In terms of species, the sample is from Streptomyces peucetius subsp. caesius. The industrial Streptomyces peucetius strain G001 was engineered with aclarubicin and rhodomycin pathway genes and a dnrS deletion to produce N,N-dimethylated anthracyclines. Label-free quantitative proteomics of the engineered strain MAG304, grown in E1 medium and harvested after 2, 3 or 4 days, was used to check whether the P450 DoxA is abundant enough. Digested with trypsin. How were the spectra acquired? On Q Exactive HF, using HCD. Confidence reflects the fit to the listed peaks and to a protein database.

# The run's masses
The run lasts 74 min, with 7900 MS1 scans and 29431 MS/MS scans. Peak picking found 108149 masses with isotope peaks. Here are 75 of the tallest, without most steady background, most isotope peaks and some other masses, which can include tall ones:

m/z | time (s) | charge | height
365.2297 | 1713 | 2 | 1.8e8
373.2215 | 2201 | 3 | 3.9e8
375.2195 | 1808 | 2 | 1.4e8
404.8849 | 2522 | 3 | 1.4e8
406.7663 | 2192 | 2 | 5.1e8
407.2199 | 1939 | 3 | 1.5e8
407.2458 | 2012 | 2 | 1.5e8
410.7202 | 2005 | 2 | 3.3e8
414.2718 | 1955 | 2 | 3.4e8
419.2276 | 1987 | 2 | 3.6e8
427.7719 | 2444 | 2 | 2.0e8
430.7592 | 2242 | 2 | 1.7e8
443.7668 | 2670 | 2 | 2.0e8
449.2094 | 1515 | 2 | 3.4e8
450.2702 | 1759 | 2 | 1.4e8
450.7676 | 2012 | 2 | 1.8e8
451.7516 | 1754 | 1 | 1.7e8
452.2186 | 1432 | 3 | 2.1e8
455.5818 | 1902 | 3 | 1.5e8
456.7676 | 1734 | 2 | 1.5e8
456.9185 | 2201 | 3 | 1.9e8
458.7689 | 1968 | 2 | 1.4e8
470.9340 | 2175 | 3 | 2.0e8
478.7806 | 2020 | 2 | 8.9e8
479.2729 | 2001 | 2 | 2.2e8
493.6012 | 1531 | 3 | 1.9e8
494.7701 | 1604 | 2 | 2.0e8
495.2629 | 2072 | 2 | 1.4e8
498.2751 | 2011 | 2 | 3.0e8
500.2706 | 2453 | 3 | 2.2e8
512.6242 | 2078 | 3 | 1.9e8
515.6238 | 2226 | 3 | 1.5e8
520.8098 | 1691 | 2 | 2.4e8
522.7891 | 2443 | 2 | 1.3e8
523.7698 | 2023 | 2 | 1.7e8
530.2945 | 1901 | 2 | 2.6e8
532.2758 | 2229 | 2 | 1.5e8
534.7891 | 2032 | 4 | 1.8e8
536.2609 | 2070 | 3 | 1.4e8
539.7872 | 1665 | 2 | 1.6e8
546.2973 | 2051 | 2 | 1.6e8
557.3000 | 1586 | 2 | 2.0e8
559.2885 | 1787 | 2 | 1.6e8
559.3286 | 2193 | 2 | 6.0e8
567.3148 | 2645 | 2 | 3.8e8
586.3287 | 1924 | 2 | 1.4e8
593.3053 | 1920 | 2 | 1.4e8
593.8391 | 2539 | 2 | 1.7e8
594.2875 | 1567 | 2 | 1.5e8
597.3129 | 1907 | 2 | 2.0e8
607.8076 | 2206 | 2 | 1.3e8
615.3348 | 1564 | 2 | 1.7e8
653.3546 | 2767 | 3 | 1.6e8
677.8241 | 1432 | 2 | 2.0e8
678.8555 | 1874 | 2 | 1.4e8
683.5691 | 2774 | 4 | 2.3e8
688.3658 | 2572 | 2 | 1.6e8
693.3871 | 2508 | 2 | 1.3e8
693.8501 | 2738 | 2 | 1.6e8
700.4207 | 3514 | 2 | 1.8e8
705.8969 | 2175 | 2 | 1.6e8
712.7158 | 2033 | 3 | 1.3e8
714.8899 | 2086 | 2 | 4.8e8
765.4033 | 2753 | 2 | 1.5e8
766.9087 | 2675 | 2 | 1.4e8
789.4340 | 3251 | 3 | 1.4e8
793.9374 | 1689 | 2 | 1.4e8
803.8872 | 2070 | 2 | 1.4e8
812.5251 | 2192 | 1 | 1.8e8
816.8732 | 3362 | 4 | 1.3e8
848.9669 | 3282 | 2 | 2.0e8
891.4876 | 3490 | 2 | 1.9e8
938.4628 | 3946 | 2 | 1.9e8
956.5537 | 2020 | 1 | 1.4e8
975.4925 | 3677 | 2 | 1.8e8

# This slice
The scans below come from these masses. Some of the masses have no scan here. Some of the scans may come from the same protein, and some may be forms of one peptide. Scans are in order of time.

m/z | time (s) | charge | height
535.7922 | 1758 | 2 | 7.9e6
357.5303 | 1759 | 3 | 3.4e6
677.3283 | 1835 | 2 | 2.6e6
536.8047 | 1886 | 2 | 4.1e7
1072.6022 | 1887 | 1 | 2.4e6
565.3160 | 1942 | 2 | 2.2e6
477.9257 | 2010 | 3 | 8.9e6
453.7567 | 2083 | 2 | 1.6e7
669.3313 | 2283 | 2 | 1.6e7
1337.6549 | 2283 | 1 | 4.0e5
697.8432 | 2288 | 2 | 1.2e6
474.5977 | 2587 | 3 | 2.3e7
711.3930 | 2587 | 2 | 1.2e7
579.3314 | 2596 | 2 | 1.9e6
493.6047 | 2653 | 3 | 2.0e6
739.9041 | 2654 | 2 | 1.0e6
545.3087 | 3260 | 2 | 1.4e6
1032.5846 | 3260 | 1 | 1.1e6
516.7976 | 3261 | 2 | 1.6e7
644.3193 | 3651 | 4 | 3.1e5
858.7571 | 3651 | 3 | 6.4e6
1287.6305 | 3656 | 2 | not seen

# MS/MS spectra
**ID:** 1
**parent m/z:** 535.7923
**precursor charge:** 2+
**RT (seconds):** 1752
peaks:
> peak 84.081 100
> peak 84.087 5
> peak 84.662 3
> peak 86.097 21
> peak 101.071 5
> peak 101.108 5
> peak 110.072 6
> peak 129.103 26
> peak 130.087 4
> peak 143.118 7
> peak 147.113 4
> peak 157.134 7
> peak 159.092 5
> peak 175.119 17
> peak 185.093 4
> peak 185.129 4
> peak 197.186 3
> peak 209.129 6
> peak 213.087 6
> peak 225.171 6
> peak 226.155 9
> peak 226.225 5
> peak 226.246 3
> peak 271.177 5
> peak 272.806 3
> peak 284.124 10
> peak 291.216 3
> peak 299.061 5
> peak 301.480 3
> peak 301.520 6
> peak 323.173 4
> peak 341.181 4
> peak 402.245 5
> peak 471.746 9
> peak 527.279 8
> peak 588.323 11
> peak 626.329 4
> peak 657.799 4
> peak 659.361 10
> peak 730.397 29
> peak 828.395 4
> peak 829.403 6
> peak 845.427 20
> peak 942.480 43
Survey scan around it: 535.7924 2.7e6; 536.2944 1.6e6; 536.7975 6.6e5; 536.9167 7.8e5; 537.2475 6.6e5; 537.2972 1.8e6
Best match: KPDAAWLNR
Match probability: 0.99
Not ruled out: nothing close
Matched peaks: 84.081 imm(K-NH3); 942.480 y8; 730.397 y6; 86.097 imm(L/I); 845.427 y7; 175.119 y1; 588.323 y4; 659.361 y5; 284.124 PDA internal; 471.746 y8^2; 226.155 b2; 527.279 precursor-NH3^2; 213.087 PD internal; 209.129 b2-NH3; 402.245 y3; 101.108 a1; 159.092 imm(W); 828.395 y7-NH3; 185.093 PD-CO internal; 341.181 b3; 323.173 b3-H2O

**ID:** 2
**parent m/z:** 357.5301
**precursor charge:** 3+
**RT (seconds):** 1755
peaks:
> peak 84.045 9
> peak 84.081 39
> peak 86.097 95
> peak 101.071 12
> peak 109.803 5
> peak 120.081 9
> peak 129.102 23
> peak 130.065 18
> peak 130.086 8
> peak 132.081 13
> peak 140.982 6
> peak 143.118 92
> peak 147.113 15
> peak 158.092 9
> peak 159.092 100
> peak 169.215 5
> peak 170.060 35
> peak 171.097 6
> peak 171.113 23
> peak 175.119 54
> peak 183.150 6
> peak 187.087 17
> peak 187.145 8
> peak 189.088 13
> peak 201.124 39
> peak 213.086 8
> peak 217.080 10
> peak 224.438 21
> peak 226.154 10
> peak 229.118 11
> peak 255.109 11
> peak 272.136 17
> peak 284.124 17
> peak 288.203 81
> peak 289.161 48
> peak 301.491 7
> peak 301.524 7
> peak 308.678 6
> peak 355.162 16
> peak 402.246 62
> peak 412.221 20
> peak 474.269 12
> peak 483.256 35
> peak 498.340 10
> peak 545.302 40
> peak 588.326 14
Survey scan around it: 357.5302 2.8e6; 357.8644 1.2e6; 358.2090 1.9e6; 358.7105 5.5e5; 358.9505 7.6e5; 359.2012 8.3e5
The same neutral mass as scan 1, at another charge and at about the same time. The peaks in common include that scan's b2, y1, y3 and y4.
Best match: KPDAAWLNR
Match probability: 0.99
Not ruled out: nothing close
Matched peaks: 159.092 imm(W); 86.097 imm(L/I); 402.246 y3; 175.119 y1; 289.161 y2; 84.081 imm(K-NH3); 483.256 b5; 412.221 b4; 284.124 PDA internal; 272.136 y2-NH3; 355.162 PDAA internal; 588.326 y4; 226.154 b2; 158.092 y1-NH3; 213.086 PD internal; 171.097 b3^2

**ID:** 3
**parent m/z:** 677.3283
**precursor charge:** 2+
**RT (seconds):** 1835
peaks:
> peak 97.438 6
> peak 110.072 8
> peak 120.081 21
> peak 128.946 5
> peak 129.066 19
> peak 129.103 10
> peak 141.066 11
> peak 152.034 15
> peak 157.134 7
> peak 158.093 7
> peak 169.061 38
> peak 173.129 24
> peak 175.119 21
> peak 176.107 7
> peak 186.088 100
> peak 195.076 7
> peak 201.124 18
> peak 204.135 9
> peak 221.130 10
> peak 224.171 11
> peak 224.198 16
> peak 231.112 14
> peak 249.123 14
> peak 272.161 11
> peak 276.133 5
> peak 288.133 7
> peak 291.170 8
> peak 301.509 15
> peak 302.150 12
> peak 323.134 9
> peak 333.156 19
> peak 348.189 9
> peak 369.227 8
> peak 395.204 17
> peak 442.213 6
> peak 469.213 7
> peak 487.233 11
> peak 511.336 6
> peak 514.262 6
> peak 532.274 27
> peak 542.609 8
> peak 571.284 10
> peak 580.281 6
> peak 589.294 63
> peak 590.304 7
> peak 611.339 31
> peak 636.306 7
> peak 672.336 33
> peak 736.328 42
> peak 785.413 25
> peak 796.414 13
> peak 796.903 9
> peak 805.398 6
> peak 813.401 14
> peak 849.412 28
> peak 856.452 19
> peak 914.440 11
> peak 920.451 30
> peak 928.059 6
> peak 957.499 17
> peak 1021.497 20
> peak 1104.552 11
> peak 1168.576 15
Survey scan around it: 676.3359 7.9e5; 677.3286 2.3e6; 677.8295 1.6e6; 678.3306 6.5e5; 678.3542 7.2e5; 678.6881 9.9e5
Best match: GQFTAIM[+15.9949]GPSGSGK
Match probability: 0.99
Not ruled out: nothing close
Matched peaks: 186.088 b2; 589.294 y7; 736.328 y8; 169.061 b2-NH3; 672.336 y8-CH4SO; 920.451 y10; 849.412 y9; 532.274 y6; 785.413 y9-CH4SO; 120.081 imm(F); 1021.497 y11; 856.452 y10-CH4SO; 333.156 b3; 957.499 y11-CH4SO; 1168.576 y12; 249.123 FT internal; 231.112 FT-H2O internal; 487.233 b5-H2O; 571.284 y7-H2O; 221.130 FT-CO internal; 129.103 y1-H2O; 348.189 y4; 204.135 y2; 291.170 y3; 158.093 a2; 514.262 y6-H2O; 276.133 QF internal

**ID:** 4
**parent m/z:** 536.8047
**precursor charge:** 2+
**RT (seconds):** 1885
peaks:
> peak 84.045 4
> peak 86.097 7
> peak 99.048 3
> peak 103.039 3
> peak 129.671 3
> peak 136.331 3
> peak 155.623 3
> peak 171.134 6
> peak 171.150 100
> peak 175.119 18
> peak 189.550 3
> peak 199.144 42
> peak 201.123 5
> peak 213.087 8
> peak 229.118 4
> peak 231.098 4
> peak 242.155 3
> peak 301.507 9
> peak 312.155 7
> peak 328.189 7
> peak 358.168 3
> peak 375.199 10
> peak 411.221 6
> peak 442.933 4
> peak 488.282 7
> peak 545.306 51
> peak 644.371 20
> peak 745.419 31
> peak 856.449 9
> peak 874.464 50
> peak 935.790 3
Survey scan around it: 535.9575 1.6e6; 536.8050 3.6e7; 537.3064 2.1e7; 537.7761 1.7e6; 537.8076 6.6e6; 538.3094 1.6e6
Best match: VVETVGLAER
Match probability: 0.99
Not ruled out: nothing close
Matched peaks: 171.150 a2; 545.306 y5; 874.464 y8; 199.144 b2; 745.419 y7; 644.371 y6; 175.119 y1; 375.199 y3; 856.449 y8-H2O; 213.087 ET-H2O internal; 328.189 b3; 488.282 y4; 86.097 imm(L/I); 411.221 b4-H2O; 201.123 TV internal; 84.045 imm(E-H2O); 231.098 ET internal; 229.118 VE internal

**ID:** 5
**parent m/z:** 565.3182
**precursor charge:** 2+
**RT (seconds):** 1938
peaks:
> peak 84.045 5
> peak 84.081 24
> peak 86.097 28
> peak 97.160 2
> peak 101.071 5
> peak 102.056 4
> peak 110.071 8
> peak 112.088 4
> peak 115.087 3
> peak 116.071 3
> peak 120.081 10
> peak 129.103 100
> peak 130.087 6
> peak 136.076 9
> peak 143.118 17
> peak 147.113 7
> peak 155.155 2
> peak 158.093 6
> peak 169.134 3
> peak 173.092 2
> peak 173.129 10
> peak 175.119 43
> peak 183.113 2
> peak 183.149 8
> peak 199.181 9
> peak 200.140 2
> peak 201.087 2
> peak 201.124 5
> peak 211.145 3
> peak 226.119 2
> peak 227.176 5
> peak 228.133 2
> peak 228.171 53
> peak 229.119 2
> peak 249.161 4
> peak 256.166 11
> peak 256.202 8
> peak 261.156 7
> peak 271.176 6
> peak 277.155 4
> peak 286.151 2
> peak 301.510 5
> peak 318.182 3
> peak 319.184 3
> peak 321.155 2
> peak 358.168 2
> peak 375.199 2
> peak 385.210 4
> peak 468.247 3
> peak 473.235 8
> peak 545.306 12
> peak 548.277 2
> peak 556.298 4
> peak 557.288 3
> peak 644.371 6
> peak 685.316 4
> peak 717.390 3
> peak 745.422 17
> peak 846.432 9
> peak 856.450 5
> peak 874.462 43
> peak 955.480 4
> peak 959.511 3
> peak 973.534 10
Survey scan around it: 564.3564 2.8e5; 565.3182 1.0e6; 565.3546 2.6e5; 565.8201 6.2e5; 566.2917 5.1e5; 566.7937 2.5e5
Against scan 4, the neutral mass is about 57.03 Da heavier. The peaks in common include that scan's y1, y3, y5, y6, y7 and y8. Shifted by that mass: that scan's b2 to 256.166, b3 to 385.210.
Best match: [+57.0215]-VVETVGLAER
Match probability: 0.90
Not ruled out: nothing close
Matched peaks: 129.103 a1; 228.171 a2; 175.119 y1; 874.462 y8; 86.097 imm(L/I); 745.422 y7; 545.306 y5; 256.166 b2; 973.534 y9; 173.129 TV-CO internal; 158.093 y1-NH3; 644.371 y6; 856.450 y8-H2O; 201.124 TV internal; 84.045 imm(E-H2O); 385.210 b3; 112.088 imm(R-NH3); 102.056 imm(E); 468.247 b4-H2O; 286.151 y2-H2O; 183.113 TV-H2O internal; 375.199 y3; 229.119 VE internal; 358.168 y3-NH3; 201.087 AE internal; 173.092 AE-CO internal

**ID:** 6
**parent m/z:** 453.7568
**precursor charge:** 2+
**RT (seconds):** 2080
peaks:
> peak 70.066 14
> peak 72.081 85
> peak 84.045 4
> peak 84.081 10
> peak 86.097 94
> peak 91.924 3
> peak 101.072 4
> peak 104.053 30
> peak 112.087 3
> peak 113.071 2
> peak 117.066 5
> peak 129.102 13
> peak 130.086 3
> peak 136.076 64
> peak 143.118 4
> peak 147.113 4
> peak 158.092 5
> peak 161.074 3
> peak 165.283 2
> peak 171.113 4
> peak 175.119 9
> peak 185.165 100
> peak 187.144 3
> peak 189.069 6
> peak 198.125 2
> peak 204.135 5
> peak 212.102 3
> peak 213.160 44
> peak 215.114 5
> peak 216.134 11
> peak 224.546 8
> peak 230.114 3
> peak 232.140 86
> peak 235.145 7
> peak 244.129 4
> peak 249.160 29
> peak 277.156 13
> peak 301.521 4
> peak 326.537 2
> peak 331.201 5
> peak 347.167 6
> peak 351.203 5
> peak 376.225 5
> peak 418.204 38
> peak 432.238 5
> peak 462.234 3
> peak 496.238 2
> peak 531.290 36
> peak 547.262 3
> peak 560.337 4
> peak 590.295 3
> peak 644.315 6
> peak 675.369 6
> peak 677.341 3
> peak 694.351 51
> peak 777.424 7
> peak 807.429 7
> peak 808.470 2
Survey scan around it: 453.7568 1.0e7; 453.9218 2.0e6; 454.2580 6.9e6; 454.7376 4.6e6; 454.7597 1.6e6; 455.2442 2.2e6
Best match: VLYLADGR
Match probability: 0.99
Not ruled out: nothing close
Matched peaks: 185.165 a2; 86.097 imm(L/I); 232.140 y2; 72.081 imm(V); 136.076 imm(Y); 694.351 y6; 213.160 b2; 418.204 y4; 531.290 y5; 249.160 LY-CO internal; 277.156 LY internal; 175.119 y1; 807.429 y7; 347.167 y3; 675.369 b6; 215.114 y2-NH3; 376.225 b3; 158.092 y1-NH3; 112.087 imm(R-NH3)

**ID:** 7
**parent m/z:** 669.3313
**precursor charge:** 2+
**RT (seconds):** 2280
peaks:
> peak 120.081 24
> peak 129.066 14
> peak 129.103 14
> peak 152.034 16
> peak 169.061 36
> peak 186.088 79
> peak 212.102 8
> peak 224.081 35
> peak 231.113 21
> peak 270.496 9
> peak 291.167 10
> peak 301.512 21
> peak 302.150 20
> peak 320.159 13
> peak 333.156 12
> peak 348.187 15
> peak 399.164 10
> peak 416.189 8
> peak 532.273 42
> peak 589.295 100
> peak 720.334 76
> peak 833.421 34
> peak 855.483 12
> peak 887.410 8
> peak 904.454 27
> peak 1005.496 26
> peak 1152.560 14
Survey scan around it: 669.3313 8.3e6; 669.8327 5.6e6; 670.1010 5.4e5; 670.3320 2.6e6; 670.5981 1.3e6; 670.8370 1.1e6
Against scan 3, this peptide measures about 15.99 Da lighter. Shared peaks include scan 3's b2, b3, y3, y4, y6 and y7. Shifted by that mass: scan 3's y8 to 720.334, y9 to 833.421, y10 to 904.454, y11 to 1005.496.
Best match: GQFTAIMGPSGSGK
Match probability: 0.99
Not ruled out: nothing close
Matched peaks: 589.295 y7; 186.088 b2; 720.334 y8; 532.273 y6; 169.061 b2-NH3; 833.421 y9; 904.454 y10; 1005.496 y11; 120.081 imm(F); 302.150 FTA-H2O internal; 348.187 y4; 129.103 y1-H2O; 320.159 FTA internal; 333.156 b3; 291.167 y3; 416.189 b4-H2O

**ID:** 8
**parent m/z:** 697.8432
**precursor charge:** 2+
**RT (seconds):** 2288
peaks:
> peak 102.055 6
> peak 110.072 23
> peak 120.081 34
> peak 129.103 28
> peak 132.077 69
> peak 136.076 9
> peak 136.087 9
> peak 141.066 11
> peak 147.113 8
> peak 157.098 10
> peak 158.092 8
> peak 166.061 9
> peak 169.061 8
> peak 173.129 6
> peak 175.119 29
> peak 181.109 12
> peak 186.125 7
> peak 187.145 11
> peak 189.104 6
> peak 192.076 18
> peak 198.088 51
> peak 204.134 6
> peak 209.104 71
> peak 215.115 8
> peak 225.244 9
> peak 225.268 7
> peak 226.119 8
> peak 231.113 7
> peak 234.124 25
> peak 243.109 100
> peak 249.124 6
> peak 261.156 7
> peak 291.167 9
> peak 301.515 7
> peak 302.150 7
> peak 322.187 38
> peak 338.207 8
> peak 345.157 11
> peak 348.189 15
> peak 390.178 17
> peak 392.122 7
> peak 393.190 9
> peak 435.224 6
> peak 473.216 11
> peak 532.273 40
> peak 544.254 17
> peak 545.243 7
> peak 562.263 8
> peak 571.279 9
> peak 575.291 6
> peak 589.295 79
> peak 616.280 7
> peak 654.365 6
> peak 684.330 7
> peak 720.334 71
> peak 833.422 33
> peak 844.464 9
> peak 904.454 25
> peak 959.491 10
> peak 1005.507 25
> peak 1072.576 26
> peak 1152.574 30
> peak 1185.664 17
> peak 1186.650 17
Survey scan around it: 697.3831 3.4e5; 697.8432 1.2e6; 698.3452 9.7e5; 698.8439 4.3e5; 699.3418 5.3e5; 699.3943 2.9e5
Against scan 7, the neutral mass is about 57.02 Da heavier. Recurring here: scan 7's y3, y4, y6, y7, y8, y9, y10 and y11. Shifted by that mass: scan 7's b2 to 243.109, b3 to 390.178.
Best match: [+57.0215]-GQFTAIMGPSGSGK
Match probability: 0.70
Not ruled out: nothing close
Matched peaks: 243.109 b2; 589.295 y7; 720.334 y8; 532.273 y6; 120.081 imm(F); 833.422 y9; 1152.574 y12; 129.103 y1-H2O; 1005.507 y11; 904.454 y10; 390.178 b3; 544.254 b5-H2O; 348.189 y4; 473.216 b4-H2O; 571.279 y7-H2O; 291.167 y3; 215.115 a2; 147.113 y1; 562.263 b5; 231.113 FT-H2O internal; 186.125 y2-H2O; 249.124 FT internal; 204.134 y2; 435.224 y5

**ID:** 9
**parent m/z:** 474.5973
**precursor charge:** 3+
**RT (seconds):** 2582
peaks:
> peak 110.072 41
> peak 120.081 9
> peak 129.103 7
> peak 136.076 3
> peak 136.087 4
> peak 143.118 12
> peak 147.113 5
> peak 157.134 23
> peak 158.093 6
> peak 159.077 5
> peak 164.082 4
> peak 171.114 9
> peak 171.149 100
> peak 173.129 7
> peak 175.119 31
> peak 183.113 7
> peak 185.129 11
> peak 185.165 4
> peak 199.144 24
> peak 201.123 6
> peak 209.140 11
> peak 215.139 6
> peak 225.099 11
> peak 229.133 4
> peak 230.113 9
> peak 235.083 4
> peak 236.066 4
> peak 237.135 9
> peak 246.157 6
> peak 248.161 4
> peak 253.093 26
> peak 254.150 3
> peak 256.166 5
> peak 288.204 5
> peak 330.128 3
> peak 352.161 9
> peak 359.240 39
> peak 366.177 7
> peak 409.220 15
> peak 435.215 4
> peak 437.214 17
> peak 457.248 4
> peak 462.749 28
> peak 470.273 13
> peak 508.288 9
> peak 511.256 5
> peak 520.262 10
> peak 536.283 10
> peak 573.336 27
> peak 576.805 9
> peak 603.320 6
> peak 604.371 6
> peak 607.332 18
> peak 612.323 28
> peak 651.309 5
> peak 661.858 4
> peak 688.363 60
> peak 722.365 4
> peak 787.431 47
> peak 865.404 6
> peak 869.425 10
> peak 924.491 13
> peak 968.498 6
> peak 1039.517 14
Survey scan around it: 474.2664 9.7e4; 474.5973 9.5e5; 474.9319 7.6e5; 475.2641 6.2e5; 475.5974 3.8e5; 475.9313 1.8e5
Best match: VVALDHVDVDIAR
Match probability: 0.99
Not ruled out: nothing close
Matched peaks: 171.149 a2; 688.363 y6; 787.431 y7; 110.072 imm(H); 359.240 y3; 175.119 y1; 462.749 y8^2; 612.323 y11^2; 573.336 y5; 253.093 DH internal; 199.144 b2; 157.134 AL-CO internal; 437.214 ALDH internal; 1039.517 y9; 924.491 y8; 143.118 VA-CO internal; 225.099 DH-CO internal; 209.140 HV-CO internal; 185.129 AL internal; 520.262 y9^2; 237.135 HV internal; 576.805 y10^2; 352.161 DHV internal; 171.114 VA internal; 366.177 LDH internal; 158.093 y1-NH3; 246.157 y2; 603.320 y11-H2O^2; 511.256 y9-H2O^2; 661.858 y12^2; 229.133 y2-NH3; 330.128 DVD internal

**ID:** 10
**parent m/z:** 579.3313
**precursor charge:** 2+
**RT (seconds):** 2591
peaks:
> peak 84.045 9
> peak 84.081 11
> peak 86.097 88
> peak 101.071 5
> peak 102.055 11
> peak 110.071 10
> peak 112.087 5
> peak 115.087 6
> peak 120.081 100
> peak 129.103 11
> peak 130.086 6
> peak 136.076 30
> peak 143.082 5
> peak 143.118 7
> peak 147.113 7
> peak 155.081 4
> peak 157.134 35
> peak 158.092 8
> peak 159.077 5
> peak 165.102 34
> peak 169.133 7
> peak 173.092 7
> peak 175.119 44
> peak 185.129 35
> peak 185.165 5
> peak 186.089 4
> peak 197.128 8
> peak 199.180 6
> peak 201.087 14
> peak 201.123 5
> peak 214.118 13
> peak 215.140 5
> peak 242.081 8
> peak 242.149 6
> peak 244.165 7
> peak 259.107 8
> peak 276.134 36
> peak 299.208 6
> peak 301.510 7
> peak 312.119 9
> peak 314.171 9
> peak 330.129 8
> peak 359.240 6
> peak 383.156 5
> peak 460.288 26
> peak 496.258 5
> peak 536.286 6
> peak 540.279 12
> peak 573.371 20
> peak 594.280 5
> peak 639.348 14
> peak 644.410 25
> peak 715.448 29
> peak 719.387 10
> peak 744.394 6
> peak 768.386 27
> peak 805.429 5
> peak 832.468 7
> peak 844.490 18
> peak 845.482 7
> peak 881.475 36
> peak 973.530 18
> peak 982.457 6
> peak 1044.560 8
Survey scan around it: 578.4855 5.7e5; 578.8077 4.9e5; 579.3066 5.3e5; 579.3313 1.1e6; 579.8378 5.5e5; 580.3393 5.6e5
Best match: LAEEAALTALR
Match probability: 0.99
Not ruled out: nothing close
Matched peaks: 86.097 imm(L/I); 175.119 y1; 157.134 a2; 185.129 b2; 715.448 y7; 460.288 y4; 644.410 y6; 573.371 y5; 973.530 y9; 844.490 y8; 102.055 imm(E); 314.171 b3; 312.119 AEE-H2O internal; 84.045 imm(E-H2O); 158.092 y1-NH3; 330.129 AEE internal; 1044.560 y10; 359.240 y3; 112.087 imm(R-NH3)

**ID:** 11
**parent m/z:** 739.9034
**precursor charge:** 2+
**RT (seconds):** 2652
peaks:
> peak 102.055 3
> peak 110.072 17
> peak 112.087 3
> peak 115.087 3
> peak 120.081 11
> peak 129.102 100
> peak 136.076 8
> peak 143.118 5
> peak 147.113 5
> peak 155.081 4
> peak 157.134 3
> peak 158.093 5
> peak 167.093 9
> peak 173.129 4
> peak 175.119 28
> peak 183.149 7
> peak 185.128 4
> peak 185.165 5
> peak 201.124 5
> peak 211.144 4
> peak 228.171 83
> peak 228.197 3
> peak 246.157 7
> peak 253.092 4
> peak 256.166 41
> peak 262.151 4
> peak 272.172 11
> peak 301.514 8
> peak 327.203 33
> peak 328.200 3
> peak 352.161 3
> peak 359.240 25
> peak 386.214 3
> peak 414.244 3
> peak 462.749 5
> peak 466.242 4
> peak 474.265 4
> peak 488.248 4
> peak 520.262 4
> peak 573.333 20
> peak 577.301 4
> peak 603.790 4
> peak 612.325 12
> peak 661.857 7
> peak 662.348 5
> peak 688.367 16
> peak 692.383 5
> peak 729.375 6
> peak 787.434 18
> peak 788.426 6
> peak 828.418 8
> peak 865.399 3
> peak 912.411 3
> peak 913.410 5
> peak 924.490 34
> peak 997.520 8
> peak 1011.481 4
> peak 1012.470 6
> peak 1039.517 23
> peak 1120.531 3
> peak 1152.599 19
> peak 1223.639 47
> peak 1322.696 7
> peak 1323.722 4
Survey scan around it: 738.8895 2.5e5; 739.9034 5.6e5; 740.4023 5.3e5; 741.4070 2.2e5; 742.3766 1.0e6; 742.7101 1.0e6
Compared with scan 9, this peptide measures about 57.02 Da heavier. Shared peaks include scan 9's y6, y7, y8, y8^2, y9, y9^2, y11^2 and y12^2. Moved by the same mass: that scan's b2 to 256.166.
Best match: [+57.0215]-VVALDHVDVDIAR
Match probability: 0.85
Not ruled out: nothing close
Matched peaks: 129.102 a1; 228.171 a2; 1223.639 y11; 256.166 b2; 924.490 y8; 327.203 b3; 175.119 y1; 359.240 y3; 1039.517 y9; 573.333 y5; 1152.599 y10; 787.434 y7; 110.072 imm(H); 688.367 y6; 612.325 y11^2; 246.157 y2; 1322.696 y12; 661.857 y12^2; 462.749 y8^2; 158.093 y1-NH3; 474.265 y4; 253.092 DH internal; 520.262 y9^2; 185.128 AL internal; 157.134 AL-CO internal; 112.087 imm(R-NH3); 352.161 DHV internal

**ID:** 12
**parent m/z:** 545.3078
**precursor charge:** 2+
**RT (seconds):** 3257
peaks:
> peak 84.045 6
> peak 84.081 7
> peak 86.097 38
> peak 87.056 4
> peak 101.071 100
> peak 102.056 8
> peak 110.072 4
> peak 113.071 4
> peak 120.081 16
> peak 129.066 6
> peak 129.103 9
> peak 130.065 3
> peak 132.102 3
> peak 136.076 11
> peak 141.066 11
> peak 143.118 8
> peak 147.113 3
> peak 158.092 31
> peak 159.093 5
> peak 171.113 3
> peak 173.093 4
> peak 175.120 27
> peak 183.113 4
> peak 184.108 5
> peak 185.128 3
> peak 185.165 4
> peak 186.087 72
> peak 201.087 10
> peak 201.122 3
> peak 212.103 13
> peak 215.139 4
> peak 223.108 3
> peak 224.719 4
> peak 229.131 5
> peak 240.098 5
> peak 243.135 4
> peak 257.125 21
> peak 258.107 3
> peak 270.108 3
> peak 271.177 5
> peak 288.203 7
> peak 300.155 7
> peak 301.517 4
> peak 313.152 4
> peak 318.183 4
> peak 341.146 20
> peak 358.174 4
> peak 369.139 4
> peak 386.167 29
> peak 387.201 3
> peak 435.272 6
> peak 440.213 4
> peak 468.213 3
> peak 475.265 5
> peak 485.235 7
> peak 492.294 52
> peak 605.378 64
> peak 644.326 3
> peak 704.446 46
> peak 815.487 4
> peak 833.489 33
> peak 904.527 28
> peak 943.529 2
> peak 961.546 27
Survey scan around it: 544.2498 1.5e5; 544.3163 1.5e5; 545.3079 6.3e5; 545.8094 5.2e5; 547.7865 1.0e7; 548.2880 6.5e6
Best match: [+57.0215]-AGAEVLGFLR
Match probability: 0.85
Not ruled out: nothing close
Matched peaks: 101.071 a1; 186.087 b2; 605.378 y5; 492.294 y4; 704.446 y6; 86.097 imm(L/I); 833.489 y7; 158.092 a2; 386.167 b4; 904.527 y8; 175.120 y1; 961.546 y9; 257.125 b3; 120.081 imm(F); 201.087 AE internal; 102.056 imm(E); 143.118 LG-CO internal; 300.155 AEV internal; 485.235 b5; 288.203 y2; 84.045 imm(E-H2O); 435.272 y3; 129.066 b1; 271.177 y2-NH3; 475.265 y4-NH3; 240.098 GAE-H2O internal; 229.131 a3; 318.183 LGF internal; 173.093 AE-CO internal; 358.174 a4; 171.113 LG internal; 258.107 GAE internal; 943.529 y9-H2O

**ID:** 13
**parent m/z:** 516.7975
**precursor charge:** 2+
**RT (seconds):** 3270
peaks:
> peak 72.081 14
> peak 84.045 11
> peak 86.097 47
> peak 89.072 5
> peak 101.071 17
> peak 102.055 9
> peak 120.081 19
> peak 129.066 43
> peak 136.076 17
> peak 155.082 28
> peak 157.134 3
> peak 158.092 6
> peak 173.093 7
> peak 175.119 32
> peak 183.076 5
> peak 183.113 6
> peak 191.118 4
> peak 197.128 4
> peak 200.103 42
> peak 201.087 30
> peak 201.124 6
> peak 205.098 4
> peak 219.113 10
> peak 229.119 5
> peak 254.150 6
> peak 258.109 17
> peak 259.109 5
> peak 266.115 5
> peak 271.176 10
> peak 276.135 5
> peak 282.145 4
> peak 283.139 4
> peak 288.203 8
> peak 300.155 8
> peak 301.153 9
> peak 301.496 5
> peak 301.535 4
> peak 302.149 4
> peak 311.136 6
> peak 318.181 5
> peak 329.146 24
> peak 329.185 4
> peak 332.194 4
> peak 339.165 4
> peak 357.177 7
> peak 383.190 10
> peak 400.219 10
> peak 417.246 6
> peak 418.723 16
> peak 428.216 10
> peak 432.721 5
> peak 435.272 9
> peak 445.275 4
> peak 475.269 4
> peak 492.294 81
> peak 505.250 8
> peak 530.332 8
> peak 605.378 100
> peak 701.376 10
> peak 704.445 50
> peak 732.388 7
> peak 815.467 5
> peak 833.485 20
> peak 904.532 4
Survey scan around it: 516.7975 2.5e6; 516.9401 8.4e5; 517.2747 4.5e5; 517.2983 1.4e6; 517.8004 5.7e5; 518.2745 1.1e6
Relative to scan 12, the neutral mass is about 57.02 Da lighter. Shared peaks include scan 12's y1, y2, y3, y4, y5, y6, y7 and y8. Moved by the same mass: that scan's b2 to 129.066, b3 to 200.103, b4 to 329.146, b5 to 428.216.
Best match: AGAEVLGFLR
Match probability: 0.99
Not ruled out: nothing close
Matched peaks: 605.378 y5; 492.294 y4; 704.445 y6; 86.097 imm(L/I); 129.066 b2; 200.103 b3; 175.119 y1; 201.087 AE internal; 329.146 b4; 833.485 y7; 120.081 imm(F); 258.109 GAE internal; 101.071 a2; 72.081 imm(V); 84.045 imm(E-H2O); 400.219 a5; 271.176 y2-NH3; 428.216 b5; 301.153 a4; 102.055 imm(E); 435.272 y3; 288.203 y2; 300.155 AEV internal; 173.093 AE-CO internal; 357.177 GAEV internal; 201.124 EV-CO internal; 311.136 b4-H2O; 417.246 y7^2; 158.092 y1-NH3; 183.076 AE-H2O internal; 318.181 LGF internal; 229.119 EV internal; 475.269 y4-NH3; 205.098 GF internal; 904.532 y8; 282.145 AEV-H2O internal

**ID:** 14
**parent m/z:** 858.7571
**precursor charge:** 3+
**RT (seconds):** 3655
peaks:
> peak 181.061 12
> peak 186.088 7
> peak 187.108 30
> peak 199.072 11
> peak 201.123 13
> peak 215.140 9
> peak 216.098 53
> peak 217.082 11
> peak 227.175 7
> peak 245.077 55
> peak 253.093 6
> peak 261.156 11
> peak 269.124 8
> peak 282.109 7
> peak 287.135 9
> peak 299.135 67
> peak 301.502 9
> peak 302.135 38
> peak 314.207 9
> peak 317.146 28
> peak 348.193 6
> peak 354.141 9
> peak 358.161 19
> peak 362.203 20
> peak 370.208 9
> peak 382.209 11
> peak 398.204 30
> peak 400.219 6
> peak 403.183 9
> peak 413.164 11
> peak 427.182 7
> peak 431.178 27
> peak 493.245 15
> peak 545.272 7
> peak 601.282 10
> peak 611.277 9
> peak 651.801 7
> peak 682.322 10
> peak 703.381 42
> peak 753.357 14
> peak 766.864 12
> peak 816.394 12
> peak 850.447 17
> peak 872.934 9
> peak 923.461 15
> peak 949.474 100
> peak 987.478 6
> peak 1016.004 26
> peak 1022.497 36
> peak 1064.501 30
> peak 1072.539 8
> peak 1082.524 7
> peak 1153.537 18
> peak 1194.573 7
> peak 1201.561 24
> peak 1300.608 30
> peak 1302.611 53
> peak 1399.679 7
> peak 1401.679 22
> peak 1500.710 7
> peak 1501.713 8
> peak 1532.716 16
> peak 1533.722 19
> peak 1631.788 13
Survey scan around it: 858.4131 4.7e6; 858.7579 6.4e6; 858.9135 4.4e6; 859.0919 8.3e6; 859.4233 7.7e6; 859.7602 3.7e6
Best match: SVDELGQTIVMVTHDPVAASYADR
Match probability: 0.99
Not ruled out: nothing close
Matched peaks: 949.474 y9; 245.077 DE internal; 1302.611 y12; 302.135 b3; 187.108 b2; 1064.501 y10; 431.178 b4; 1016.004 y19^2; 1201.561 y11; 1401.679 y13; 358.161 DEL internal; 1533.722 y14 iso1; 1532.716 y14; 923.461 y17^2; 753.357 y7; 1631.788 y15; 201.123 VT internal; 816.394 y15^2; 766.864 y14^2; 217.082 DE-CO internal; 413.164 b4-H2O; 682.322 y6; 601.282 b6; 611.277 y5; 354.141 THD internal; 287.135 GQT internal; 403.183 a4; 872.934 y16^2; 215.140 TI internal; 314.207 TIV internal; 1072.539 y20^2; 269.124 GQT-H2O internal; 1194.573 y22^2; 186.088 GQ internal; 651.801 y12^2; 253.093 HD internal; 987.478 y18^2; 400.219 LGQT internal

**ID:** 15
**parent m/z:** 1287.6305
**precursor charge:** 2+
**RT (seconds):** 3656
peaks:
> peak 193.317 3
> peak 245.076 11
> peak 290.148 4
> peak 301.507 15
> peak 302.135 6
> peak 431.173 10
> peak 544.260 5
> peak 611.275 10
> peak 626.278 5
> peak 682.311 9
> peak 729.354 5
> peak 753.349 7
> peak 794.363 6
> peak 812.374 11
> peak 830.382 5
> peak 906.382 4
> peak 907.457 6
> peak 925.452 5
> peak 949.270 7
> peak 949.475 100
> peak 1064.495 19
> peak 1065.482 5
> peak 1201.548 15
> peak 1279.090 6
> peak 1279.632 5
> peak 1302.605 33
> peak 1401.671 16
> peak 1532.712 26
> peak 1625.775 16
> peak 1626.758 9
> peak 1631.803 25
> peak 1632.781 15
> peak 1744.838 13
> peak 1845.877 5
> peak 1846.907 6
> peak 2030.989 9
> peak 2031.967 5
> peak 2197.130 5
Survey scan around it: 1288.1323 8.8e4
The same neutral mass as scan 14, in a different charge state and at about the same time. Recurring here: scan 14's y6, y7, y9, y10, y11, y12, y13 and y14.
Best match: SVDELGQTIVMVTHDPVAASYADR
Match probability: 0.99
Not ruled out: nothing close
Matched peaks: 949.475 y9; 1302.605 y12; 1532.712 y14; 1064.495 y10; 1625.775 b15; 1401.671 y13; 1201.548 y11; 245.076 DE internal; 812.374 b8-H2O; 431.173 b4; 611.275 y5; 682.311 y6; 2030.989 y19; 753.349 y7; 302.135 b3; 925.452 b9-H2O; 544.260 b5; 830.382 b8; 290.148 y2

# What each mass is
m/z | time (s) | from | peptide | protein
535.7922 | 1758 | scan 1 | KPDAAWLNR | ABC transporter ATP-binding protein (A0ABY6I6B7)
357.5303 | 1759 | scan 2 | KPDAAWLNR | ABC transporter ATP-binding protein (A0ABY6I6B7)
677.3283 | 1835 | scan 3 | GQFTAIM[+15.9949]GPSGSGK | ABC transporter ATP-binding protein (A0ABY6I6B7)
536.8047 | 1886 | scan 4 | VVETVGLAER | ABC transporter ATP-binding protein (A0ABY6I6B7)
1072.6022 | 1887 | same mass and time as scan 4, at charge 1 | VVETVGLAER | ABC transporter ATP-binding protein (A0ABY6I6B7)
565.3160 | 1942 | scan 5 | [+57.0215]-VVETVGLAER | ABC transporter ATP-binding protein (A0ABY6I6B7)
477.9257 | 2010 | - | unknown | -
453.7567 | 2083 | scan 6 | VLYLADGR | ABC transporter ATP-binding protein (A0ABY6I6B7)
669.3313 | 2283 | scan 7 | GQFTAIMGPSGSGK | ABC transporter ATP-binding protein (A0ABY6I6B7)
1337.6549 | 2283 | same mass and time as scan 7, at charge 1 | GQFTAIMGPSGSGK | ABC transporter ATP-binding protein (A0ABY6I6B7)
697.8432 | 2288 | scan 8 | [+57.0215]-GQFTAIMGPSGSGK (uncertain) | ABC transporter ATP-binding protein (A0ABY6I6B7), if the peptide is right
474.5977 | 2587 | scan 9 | VVALDHVDVDIAR | ABC transporter ATP-binding protein (A0ABY6I6B7)
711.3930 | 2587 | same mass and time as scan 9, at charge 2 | VVALDHVDVDIAR | ABC transporter ATP-binding protein (A0ABY6I6B7)
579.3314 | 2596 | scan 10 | LAEEAALTALR | -
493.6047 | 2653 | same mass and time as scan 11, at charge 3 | [+57.0215]-VVALDHVDVDIAR | ABC transporter ATP-binding protein (A0ABY6I6B7)
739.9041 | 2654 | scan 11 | [+57.0215]-VVALDHVDVDIAR | ABC transporter ATP-binding protein (A0ABY6I6B7)
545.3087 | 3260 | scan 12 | [+57.0215]-AGAEVLGFLR | ABC transporter ATP-binding protein (A0ABY6I6B7)
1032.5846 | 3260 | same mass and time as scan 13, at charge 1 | AGAEVLGFLR | ABC transporter ATP-binding protein (A0ABY6I6B7)
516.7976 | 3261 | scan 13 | AGAEVLGFLR | ABC transporter ATP-binding protein (A0ABY6I6B7)
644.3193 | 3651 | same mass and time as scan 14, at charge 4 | SVDELGQTIVMVTHDPVAASYADR | ABC transporter ATP-binding protein (A0ABY6I6B7)
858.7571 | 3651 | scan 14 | SVDELGQTIVMVTHDPVAASYADR | ABC transporter ATP-binding protein (A0ABY6I6B7)
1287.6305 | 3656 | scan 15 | SVDELGQTIVMVTHDPVAASYADR | ABC transporter ATP-binding protein (A0ABY6I6B7)

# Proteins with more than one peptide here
- Scans 1, 2, 3, 4, 5, 6, 7, 9, 11, 12, 13, 14 and 15: 7 peptides of ABC transporter ATP-binding protein (OGH68_14380, A0ABY6I6B7). These scans cover residues 37-63, 133-151, 193-202 and 204-235 of its 262 residues. Scan 8 may belong here too.